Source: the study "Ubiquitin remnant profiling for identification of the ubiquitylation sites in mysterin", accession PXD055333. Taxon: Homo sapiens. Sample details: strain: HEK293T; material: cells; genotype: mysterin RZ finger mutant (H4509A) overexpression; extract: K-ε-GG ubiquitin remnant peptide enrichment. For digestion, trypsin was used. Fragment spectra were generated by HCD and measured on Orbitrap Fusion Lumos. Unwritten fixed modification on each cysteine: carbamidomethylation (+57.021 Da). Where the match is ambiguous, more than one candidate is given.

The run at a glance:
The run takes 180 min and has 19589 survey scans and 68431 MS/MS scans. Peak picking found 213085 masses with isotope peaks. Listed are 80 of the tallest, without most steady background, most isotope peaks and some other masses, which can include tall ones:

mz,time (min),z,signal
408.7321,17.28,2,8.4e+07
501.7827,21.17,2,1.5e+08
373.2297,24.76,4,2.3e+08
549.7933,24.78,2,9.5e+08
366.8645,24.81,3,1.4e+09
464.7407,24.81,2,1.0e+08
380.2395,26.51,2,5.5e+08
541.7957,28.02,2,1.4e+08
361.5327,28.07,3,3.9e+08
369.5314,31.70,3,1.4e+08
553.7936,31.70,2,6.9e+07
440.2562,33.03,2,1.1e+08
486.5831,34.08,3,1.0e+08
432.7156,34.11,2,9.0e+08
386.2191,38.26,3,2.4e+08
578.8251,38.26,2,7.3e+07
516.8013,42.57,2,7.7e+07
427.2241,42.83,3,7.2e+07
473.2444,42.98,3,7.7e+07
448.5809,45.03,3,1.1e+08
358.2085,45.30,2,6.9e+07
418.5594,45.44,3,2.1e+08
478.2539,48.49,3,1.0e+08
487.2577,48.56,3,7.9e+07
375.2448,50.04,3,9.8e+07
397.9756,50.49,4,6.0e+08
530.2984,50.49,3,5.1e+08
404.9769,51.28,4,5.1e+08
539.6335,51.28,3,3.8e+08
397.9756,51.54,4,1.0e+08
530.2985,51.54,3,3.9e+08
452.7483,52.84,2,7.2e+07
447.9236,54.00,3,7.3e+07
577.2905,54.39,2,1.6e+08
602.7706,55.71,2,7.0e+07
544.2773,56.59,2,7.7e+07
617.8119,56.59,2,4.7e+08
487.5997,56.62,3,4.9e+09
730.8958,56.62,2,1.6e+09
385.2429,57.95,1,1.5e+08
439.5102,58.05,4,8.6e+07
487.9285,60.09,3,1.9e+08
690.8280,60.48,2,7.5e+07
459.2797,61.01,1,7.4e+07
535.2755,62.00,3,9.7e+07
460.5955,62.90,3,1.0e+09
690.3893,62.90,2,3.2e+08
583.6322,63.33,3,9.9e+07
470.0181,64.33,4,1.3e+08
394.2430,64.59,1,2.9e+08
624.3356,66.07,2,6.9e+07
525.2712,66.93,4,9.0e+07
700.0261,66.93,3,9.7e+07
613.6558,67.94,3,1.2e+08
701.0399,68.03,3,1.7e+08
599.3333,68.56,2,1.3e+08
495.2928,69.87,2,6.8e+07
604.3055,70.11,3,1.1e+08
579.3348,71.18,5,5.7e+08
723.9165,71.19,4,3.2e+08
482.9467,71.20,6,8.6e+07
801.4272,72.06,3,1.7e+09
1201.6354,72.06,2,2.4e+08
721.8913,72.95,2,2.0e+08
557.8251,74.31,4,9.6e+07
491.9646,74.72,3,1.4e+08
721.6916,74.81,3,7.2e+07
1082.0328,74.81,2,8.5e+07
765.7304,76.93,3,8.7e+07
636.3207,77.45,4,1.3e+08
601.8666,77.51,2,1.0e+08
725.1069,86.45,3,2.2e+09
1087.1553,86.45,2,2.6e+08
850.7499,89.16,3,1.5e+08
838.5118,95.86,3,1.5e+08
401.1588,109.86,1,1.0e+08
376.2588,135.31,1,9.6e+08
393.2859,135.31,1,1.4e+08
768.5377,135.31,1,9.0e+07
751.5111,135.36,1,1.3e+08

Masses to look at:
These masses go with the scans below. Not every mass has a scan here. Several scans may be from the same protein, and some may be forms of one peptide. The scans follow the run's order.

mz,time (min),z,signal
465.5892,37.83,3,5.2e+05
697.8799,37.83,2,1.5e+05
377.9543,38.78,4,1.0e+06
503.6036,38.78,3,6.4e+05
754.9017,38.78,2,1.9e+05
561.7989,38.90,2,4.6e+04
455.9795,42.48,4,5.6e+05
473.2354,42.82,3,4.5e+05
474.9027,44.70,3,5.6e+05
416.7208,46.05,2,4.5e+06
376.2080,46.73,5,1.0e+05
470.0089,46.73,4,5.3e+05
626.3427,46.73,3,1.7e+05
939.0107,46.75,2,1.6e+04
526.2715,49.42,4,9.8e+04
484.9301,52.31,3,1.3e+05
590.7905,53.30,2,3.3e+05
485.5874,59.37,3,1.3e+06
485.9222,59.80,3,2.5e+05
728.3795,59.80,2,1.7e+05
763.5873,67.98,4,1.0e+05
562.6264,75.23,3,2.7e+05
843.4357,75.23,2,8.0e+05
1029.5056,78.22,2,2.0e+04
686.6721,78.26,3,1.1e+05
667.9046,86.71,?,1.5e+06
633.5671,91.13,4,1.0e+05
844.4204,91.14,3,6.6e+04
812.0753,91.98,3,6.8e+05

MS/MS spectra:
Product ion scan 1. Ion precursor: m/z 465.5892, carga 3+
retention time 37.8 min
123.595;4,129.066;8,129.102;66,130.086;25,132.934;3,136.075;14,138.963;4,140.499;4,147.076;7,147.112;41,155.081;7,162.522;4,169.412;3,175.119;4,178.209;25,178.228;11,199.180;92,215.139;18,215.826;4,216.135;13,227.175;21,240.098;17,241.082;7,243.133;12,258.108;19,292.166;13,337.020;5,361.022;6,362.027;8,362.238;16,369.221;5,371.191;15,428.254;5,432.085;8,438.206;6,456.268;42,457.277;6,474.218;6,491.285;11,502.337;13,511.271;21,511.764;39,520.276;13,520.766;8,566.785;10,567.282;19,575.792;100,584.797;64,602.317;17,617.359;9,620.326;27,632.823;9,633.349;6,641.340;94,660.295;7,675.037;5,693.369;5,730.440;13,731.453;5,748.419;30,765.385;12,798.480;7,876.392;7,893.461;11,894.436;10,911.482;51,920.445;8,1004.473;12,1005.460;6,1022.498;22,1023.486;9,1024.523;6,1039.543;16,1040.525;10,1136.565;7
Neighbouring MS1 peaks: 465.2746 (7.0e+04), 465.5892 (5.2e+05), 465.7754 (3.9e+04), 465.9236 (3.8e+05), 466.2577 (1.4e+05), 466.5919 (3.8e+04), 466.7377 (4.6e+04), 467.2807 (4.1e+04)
Interpreted peaks:
| m/z | ion |
|---|---|
| 575.792 | y9-H2O^2 |
| 641.340 | y10^2 |
| 199.180 | a2 |
| 129.102 | y1-H2O |
| 584.797 | y9^2 |
| 911.482 | y7 |
| 147.112 | y1 |
| 511.764 | y8-NH3^2 |
| 748.419 | y6 |
| 620.326 | y5 |
| 130.086 | y1-NH3 |
| 511.271 | y8-H2O^2 |
| 227.175 | b2 |
| 258.108 | internal EQ |
| 215.139 | internal LE-CO |
| 602.317 | y5-H2O |
| 240.098 | internal EQ-H2O |
| 1039.543 | y8 |
| 362.238 | y3 |
| 371.191 | internal LEQ |
| 136.075 | Y immonium |
| 520.276 | y8^2 |
| 216.135 | internal SK |
| 292.166 | internal YK |
| 243.133 | internal LE |
| 491.285 | y4 |
| 893.461 | y7-H2O |
| 632.823 | y10-NH3^2 |
| 474.218 | internal KEES |
Interpretation: LLEQYKEESKK (0.99)

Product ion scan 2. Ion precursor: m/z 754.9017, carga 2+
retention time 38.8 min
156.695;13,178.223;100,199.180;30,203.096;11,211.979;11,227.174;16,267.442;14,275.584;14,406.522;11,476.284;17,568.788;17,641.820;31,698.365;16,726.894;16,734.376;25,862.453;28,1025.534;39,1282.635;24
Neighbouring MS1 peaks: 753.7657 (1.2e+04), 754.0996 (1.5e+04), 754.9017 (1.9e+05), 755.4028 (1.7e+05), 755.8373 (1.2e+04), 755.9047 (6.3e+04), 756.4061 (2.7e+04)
Compared with scan 1, the neutral mass is about 114.04 Da heavier. Shared peaks include scan 1's b2. Moved by the same mass, divided by the ion's charge: that scan's y3 to 476.284, y5 to 734.376, y6 to 862.453, y7 to 1025.534, y9^2 to 641.820.
Interpreted peaks:
| m/z | ion |
|---|---|
| 1025.534 | y7 |
| 641.820 | y9^2 |
| 199.180 | a2 |
| 862.453 | y6 |
| 734.376 | y5 |
| 1282.635 | y9 |
| 476.284 | y3 |
| 568.788 | y8-NH3^2 |
| 698.365 | y10^2 |
| 227.174 | b2 |
Interpretation: LLEQYKEESK(+114.04)K (0.85) or LLEQYKEESKK(+114.04) (0.10)
The site of the modification is ambiguous.

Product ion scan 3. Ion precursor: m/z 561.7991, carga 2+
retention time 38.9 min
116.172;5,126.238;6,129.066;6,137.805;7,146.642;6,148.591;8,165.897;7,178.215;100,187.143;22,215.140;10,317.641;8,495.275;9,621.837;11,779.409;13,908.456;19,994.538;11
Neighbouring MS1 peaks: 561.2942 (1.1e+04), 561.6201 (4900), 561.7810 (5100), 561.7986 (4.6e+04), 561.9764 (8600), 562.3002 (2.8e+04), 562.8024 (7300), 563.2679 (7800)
Interpreted peaks:
| m/z | ion |
|---|---|
| 187.143 | a2 |
| 908.456 | y6 |
| 779.409 | y5 |
| 215.140 | b2 |
Interpretation: TLENTK(+114.04)FR (0.65)

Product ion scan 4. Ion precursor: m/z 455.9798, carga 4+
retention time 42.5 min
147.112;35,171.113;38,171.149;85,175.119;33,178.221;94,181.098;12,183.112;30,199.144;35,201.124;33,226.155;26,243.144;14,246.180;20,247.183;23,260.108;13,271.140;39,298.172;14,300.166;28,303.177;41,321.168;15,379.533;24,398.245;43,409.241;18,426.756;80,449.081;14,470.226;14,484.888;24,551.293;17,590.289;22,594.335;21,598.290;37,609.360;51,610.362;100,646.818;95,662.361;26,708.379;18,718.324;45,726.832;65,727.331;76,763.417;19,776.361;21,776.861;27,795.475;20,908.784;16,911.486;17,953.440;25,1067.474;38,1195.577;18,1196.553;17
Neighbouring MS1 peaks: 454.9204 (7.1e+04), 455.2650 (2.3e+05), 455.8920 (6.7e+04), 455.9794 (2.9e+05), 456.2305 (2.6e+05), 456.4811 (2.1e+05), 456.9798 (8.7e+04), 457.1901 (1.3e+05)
Interpreted peaks:
| m/z | ion |
|---|---|
| 646.818 | y9^2 |
| 727.331 | y10^2 iso1 |
| 726.832 | y10^2 |
| 718.324 | y10-NH3^2 |
| 303.177 | y2 |
| 1067.474 | y7 |
| 171.113 | b2 |
| 598.290 | y8^2 |
| 175.119 | y1 |
| 776.861 | y11^2 iso1 |
| 484.888 | y10^3 |
| 776.361 | y11^2 |
| 708.379 | y4 |
| 1195.577 | y8 |
| 470.226 | internal PKDE |
Interpretation: AVVVCPKDEDYK(+114.04)QR (0.55) or AVVVCPK(+114.04)DEDYKQR (0.45)
The site of the modification is ambiguous.

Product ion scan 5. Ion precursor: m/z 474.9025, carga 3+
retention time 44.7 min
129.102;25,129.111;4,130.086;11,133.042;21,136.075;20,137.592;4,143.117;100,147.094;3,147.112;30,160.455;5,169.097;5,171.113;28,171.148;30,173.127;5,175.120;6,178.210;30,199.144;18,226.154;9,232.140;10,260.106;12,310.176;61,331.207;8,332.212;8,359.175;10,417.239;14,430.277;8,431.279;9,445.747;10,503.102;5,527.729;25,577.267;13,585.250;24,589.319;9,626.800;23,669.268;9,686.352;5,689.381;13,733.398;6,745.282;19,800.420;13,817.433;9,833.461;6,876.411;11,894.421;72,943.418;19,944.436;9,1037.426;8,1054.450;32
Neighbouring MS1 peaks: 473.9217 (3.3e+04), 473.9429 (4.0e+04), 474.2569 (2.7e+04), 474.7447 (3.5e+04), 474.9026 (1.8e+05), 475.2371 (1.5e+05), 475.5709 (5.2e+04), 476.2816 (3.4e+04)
Interpreted peaks:
| m/z | ion |
|---|---|
| 143.117 | a2 |
| 894.421 | y7 |
| 310.176 | y2 |
| 1054.450 | y8 |
| 171.148 | internal VV-CO |
| 147.112 | y1 |
| 171.113 | b2 |
| 129.102 | y1-H2O |
| 527.729 | y8^2 |
| 585.250 | internal PKDED |
| 626.800 | y10^2 |
| 133.042 | C(cam) immonium |
| 136.075 | Y immonium |
| 199.144 | internal VV |
| 577.267 | y9^2 |
| 260.106 | internal VC |
| 876.411 | y7-H2O |
| 130.086 | y1-NH3 |
| 359.175 | internal VVC |
| 669.268 | y5 |
| 226.154 | internal PK |
| 1037.426 | y8-NH3 |
Interpretation: AVVVCPKDEDYK (0.99)

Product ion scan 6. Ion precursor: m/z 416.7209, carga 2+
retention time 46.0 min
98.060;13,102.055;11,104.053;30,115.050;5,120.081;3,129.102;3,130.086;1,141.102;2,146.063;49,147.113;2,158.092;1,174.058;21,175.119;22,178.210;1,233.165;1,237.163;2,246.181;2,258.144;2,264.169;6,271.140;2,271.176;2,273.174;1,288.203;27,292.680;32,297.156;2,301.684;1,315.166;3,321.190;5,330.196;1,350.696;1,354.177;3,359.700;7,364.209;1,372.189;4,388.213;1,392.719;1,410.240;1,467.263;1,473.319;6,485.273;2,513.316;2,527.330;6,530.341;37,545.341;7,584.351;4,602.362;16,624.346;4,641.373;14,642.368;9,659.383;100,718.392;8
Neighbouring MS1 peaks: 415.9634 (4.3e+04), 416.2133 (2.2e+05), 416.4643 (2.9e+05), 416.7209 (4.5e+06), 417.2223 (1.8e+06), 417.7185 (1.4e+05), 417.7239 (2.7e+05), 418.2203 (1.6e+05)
Interpreted peaks: none made
Interpretation: unknown

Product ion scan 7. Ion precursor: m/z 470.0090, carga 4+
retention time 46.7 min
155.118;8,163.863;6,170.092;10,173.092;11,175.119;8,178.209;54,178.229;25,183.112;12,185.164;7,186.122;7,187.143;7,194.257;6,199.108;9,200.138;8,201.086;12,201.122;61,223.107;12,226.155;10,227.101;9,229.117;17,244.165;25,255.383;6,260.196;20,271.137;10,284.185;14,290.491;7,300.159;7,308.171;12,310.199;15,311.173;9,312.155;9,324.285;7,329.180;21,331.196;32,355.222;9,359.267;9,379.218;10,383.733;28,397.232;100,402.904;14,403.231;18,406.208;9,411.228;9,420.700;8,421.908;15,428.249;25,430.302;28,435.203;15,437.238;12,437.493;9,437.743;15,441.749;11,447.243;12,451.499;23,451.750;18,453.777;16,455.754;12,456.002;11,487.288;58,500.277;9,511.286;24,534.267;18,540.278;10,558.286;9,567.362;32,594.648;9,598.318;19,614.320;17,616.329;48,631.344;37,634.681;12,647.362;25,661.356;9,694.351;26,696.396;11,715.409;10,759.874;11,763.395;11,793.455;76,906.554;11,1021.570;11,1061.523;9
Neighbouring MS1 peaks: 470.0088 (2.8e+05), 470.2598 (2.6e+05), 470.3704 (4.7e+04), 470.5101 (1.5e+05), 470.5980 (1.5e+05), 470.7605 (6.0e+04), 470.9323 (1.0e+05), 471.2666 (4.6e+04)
Interpreted peaks:
| m/z | ion |
|---|---|
| 397.232 | y7^2 |
| 793.455 | y7 |
| 567.362 | y5 |
| 430.302 | y4 |
| 428.249 | b4 |
| 511.286 | y9^2 |
| 329.180 | b3 |
| 260.196 | y2 |
| 534.267 | b9-NH3^2 |
| 614.320 | b6 |
| 453.777 | y8^2 |
| 421.908 | y10^3 |
| 284.185 | y5^2 |
| 183.112 | b2-NH3 |
| 308.171 | internal HAV |
| 696.396 | y6 |
| 759.874 | b13^2 |
| 906.554 | y8 |
| 1021.570 | y9 |
| 312.155 | b3-NH3 |
| 411.228 | b4-NH3 |
| 311.173 | b3-H2O |
| 359.267 | y3 |
| 200.138 | b2 |
Interpretation: KAEVEGK(+114.04)DLPEHAVLK (0.99)

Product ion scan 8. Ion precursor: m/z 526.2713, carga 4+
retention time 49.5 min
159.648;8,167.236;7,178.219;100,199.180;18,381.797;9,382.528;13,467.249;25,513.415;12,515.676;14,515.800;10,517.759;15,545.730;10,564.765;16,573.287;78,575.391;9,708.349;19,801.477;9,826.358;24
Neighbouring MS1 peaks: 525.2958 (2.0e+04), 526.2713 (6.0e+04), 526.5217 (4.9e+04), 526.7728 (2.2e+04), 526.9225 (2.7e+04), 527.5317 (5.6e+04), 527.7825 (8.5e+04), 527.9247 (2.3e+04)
Interpreted peaks:
| m/z | ion |
|---|---|
| 573.287 | y9^2 |
| 467.249 | y7^2 |
| 564.765 | y9-NH3^2 |
| 382.528 | y9^3 |
Interpretation: AAEAK(+114.04)ATTVPDFQETRPR (0.60)

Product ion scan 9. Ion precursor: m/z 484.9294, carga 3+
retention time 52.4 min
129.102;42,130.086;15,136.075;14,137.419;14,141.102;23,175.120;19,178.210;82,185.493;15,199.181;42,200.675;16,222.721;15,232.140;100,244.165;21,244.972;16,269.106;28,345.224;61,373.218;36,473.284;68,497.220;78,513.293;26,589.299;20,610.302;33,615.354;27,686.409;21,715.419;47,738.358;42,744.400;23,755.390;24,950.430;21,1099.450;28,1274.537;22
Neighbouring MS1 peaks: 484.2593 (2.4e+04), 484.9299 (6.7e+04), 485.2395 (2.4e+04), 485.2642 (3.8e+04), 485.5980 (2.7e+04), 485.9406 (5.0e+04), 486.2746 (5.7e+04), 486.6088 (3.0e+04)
Interpreted peaks:
| m/z | ion |
|---|---|
| 232.140 | y2 |
| 497.220 | b4 |
| 473.284 | y4 |
| 345.224 | y3 |
| 715.419 | y5 |
| 738.358 | b6 |
| 610.302 | b5 |
| 269.106 | b2 |
| 175.120 | y1 |
Interpretation: HMLDLQK(+114.04)QLGR (0.99)

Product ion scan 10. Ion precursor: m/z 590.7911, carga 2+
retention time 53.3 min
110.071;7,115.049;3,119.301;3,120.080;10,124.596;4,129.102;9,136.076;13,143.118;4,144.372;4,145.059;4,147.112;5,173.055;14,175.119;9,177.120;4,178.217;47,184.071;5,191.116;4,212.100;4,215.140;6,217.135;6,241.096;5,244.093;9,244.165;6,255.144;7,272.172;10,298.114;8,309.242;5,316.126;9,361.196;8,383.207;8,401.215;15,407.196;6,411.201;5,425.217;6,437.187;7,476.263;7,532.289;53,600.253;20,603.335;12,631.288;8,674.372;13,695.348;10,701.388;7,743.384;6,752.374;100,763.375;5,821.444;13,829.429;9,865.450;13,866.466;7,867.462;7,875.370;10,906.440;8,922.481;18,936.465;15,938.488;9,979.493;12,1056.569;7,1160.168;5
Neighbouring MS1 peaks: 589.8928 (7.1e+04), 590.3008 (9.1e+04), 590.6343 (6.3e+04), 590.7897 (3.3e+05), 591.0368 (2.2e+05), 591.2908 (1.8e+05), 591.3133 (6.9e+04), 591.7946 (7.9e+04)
Interpreted peaks:
| m/z | ion |
|---|---|
| 752.374 | y6 |
| 532.289 | y4 |
| 922.481 | y8 |
| 136.076 | Y immonium |
| 865.450 | y7 |
| 979.493 | y9 |
| 272.172 | y2 |
| 695.348 | y5 |
| 316.126 | b5 |
| 175.119 | y1 |
| 298.114 | b5-H2O |
| 631.288 | b8-H2O |
| 255.144 | y2-NH3 |
| 184.071 | b3-H2O |
| 241.096 | b4-H2O |
| 411.201 | b6-H2O |
| 145.059 | internal GS |
| 115.049 | b2 |
Interpretation: GGSGGIGYPYPR (0.99)

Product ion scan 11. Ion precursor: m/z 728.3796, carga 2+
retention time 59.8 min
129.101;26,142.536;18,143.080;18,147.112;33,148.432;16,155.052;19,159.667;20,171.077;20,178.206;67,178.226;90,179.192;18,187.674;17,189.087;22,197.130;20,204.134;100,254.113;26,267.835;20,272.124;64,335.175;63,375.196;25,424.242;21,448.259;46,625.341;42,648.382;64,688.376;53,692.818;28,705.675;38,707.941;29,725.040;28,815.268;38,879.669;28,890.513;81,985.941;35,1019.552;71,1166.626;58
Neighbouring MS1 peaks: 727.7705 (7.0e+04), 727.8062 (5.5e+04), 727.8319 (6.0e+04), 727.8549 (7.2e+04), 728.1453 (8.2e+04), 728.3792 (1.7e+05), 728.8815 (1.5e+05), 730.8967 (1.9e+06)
Interpreted peaks:
| m/z | ion |
|---|---|
| 204.134 | y2 |
| 890.513 | y7 |
| 1019.552 | y8 |
| 272.124 | b3-H2O |
| 648.382 | y6 |
| 335.175 | y3 |
| 1166.626 | y9 |
| 448.259 | y4 |
| 625.341 | y10-H2O^2 |
| 147.112 | y1 |
| 129.101 | y1-H2O |
| 189.087 | b2 |
| 171.077 | b2-H2O |
Interpretation: STTFEK(+114.04)SLLMGK (0.99)

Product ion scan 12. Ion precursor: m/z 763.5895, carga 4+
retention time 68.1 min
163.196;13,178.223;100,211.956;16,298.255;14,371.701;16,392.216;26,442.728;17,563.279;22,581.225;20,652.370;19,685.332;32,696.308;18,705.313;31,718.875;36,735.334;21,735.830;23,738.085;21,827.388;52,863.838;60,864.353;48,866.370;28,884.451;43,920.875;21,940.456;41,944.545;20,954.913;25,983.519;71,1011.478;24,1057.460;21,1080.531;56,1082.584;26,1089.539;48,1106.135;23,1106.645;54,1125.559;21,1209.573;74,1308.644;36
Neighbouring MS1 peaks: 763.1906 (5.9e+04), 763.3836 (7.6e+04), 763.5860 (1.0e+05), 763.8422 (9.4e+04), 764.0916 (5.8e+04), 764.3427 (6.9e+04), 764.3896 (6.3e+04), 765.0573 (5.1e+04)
Interpreted peaks:
| m/z | ion |
|---|---|
| 863.838 | b15^2 |
| 827.388 | y5 |
| 940.456 | y6 |
| 1308.644 | y10-NH3 |
| 866.370 | b8 |
| 954.913 | b17-H2O^2 |
| 563.279 | y8^2 |
| 1125.559 | y8 |
Interpretation: RGHDDLGDHYLDCGDLSNALK(+114.04)CYSR (0.60)

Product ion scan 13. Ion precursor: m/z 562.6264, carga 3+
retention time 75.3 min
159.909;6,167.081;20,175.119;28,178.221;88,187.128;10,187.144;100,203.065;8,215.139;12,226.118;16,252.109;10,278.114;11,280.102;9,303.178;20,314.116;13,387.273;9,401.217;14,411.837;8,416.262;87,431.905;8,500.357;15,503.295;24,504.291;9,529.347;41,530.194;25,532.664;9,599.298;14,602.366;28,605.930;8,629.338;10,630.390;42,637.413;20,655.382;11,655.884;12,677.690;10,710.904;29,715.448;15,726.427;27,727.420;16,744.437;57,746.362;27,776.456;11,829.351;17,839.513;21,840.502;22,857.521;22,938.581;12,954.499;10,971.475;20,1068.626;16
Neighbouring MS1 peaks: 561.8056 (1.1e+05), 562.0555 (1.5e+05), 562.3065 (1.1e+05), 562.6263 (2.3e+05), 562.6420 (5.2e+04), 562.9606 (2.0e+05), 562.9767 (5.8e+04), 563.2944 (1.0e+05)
Interpreted peaks:
| m/z | ion |
|---|---|
| 187.144 | internal TL-CO |
| 416.262 | y3 |
| 744.437 | y6 |
| 630.390 | y5 |
| 529.347 | y4 |
| 175.119 | y1 |
| 726.427 | y6-H2O |
| 530.194 | b5 |
| 857.521 | y7 |
| 840.502 | y7-NH3 |
| 839.513 | y7-H2O |
| 303.178 | y2 |
| 829.351 | b7 |
| 401.217 | internal TGK(+114.04) |
| 314.116 | b3 |
| 215.139 | internal TL |
Interpretation: (-17.03)-QMADTGK(+114.04)LNTLLQR (0.99)

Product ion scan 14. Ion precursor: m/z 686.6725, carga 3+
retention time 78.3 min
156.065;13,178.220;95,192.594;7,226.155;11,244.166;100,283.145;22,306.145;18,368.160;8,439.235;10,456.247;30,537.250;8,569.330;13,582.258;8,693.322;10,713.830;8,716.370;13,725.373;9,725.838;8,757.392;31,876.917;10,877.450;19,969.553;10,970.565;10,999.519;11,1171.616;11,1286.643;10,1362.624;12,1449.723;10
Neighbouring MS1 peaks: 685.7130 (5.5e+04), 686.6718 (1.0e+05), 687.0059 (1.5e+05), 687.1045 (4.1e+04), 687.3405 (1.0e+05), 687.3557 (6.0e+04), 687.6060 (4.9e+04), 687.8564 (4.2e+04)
Interpreted peaks:
| m/z | ion |
|---|---|
| 244.166 | y2 |
| 757.392 | y7 |
| 456.247 | y4 |
| 306.145 | b3 |
| 569.330 | y5 |
| 226.155 | y2-H2O |
| 1171.616 | y10 |
| 1286.643 | y11 |
| 368.160 | internal YFG |
Interpretation: AAYFGVYDTAK(+114.04)GMLPDPK (0.99)

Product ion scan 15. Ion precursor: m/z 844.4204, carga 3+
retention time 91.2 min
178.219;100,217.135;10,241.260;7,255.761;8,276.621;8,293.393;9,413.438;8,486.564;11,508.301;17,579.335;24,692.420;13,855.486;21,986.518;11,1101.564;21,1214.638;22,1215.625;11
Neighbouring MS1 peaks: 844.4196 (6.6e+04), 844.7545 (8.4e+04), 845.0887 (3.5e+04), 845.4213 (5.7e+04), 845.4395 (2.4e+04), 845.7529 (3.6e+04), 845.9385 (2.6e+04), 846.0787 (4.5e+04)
Interpreted peaks:
| m/z | ion |
|---|---|
| 579.335 | y5 |
| 1214.638 | y10 |
| 1101.564 | y9 |
| 855.486 | y7 |
| 508.301 | y4 |
| 692.420 | y6 |
| 986.518 | y8 |
| 217.135 | a2 |
Interpretation: MLDEMK(+114.04)DNLLLDMYLAPHVR (0.90)

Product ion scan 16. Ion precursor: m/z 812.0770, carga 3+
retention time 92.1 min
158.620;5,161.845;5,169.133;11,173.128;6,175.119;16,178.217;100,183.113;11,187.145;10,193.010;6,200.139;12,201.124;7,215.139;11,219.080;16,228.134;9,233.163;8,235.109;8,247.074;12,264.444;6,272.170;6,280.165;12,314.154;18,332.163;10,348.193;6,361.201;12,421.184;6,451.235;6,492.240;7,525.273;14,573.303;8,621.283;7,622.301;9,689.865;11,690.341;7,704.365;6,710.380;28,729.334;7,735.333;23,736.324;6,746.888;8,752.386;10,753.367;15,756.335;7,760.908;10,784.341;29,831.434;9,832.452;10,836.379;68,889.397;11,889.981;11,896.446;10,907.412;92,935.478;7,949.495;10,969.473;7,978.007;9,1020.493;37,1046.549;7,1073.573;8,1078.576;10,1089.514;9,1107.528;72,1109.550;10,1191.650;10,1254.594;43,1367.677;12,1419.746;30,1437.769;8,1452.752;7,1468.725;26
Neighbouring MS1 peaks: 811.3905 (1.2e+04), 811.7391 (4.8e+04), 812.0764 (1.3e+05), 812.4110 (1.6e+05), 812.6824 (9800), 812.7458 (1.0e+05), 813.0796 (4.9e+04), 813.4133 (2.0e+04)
Interpreted peaks:
| m/z | ion |
|---|---|
| 907.412 | y7 |
| 1107.528 | y9 |
| 836.379 | y6 |
| 1254.594 | y10 |
| 1020.493 | y8 |
| 1468.725 | y12 |
| 735.333 | y5 |
| 175.119 | y1 |
| 753.367 | b6-NH3 |
| 525.273 | b9-H2O^2 |
| 361.201 | y2 |
| 1367.677 | y11 |
| 200.139 | a2 |
| 889.397 | y7-H2O |
| 183.113 | internal VT-H2O |
| 215.139 | internal TI |
| 187.145 | internal TI-CO |
| 1089.514 | y9-H2O |
| 228.134 | b2 |
| 235.109 | internal FS |
| 492.240 | y3 |
| 621.283 | y4 |
| 201.124 | internal VT |
| 348.193 | internal IFS |
| 173.128 | internal VT-CO |
Interpretation: QVEGK(+114.04)NPVTIFSLATNEMWR (0.99)

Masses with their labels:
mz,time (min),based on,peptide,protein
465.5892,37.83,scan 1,LLEQYKEESKK,HNRNPU
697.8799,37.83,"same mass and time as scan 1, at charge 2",LLEQYKEESKK,HNRNPU
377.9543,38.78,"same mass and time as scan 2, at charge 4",LLEQYKEESK(+114.04)K (site uncertain),HNRNPU
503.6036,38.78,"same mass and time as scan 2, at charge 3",LLEQYKEESK(+114.04)K (site uncertain),HNRNPU
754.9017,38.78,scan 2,LLEQYKEESK(+114.04)K (site uncertain),HNRNPU
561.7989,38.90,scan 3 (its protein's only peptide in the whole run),TLENTK(+114.04)FR (uncertain),"EEFSEC, if the peptide is right (rests on one peptide)"
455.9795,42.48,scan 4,AVVVCPKDEDYK(+114.04)QR (site uncertain),HNRNPU
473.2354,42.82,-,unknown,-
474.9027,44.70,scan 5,AVVVCPKDEDYK,HNRNPU
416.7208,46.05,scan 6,unknown,-
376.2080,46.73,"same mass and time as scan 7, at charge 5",KAEVEGK(+114.04)DLPEHAVLK,HNRNPU
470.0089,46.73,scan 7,KAEVEGK(+114.04)DLPEHAVLK,HNRNPU
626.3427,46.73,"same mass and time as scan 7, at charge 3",KAEVEGK(+114.04)DLPEHAVLK,HNRNPU
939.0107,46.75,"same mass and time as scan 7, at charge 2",KAEVEGK(+114.04)DLPEHAVLK,HNRNPU
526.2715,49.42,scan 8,AAEAK(+114.04)ATTVPDFQETRPR (uncertain),"SH3GLB2, if the peptide is right"
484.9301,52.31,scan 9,HMLDLQK(+114.04)QLGR,SH3GLB2
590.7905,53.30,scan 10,GGSGGIGYPYPR,HNRNPU
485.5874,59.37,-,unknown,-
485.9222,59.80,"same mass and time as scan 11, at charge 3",STTFEK(+114.04)SLLMGK,GPS1
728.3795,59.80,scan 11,STTFEK(+114.04)SLLMGK,GPS1
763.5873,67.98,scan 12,RGHDDLGDHYLDCGDLSNALK(+114.04)CYSR (uncertain),"GPS1, if the peptide is right"
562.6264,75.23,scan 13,(-17.03)-QMADTGK(+114.04)LNTLLQR,HNRNPU
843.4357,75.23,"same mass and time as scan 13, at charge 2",(-17.03)-QMADTGK(+114.04)LNTLLQR,HNRNPU
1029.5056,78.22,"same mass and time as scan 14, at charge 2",AAYFGVYDTAK(+114.04)GMLPDPK,SLC25A6 (or a close relative)
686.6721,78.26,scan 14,AAYFGVYDTAK(+114.04)GMLPDPK,SLC25A6 (or a close relative)
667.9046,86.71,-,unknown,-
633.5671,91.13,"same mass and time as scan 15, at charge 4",MLDEMK(+114.04)DNLLLDMYLAPHVR,GPS1
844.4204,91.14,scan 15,MLDEMK(+114.04)DNLLLDMYLAPHVR,GPS1
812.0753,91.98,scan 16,QVEGK(+114.04)NPVTIFSLATNEMWR,SSBP1

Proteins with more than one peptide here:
- Scans 1, 2, 4, 5, 7, 10 and 13: 6 peptides of Heterogeneous nuclear ribonucleoprotein U (HNRNPU, Q00839). These scans cover residues 545-558, 603-616, 620-635, 665-675 and 744-755 of its 825 residues.
- Scans 11 and 15: 2 peptides of COP9 signalosome complex subunit 1 (GPS1, Q13098). These scans cover residues 344-363 and 433-444 of its 491 residues. Scan 12 may belong here too.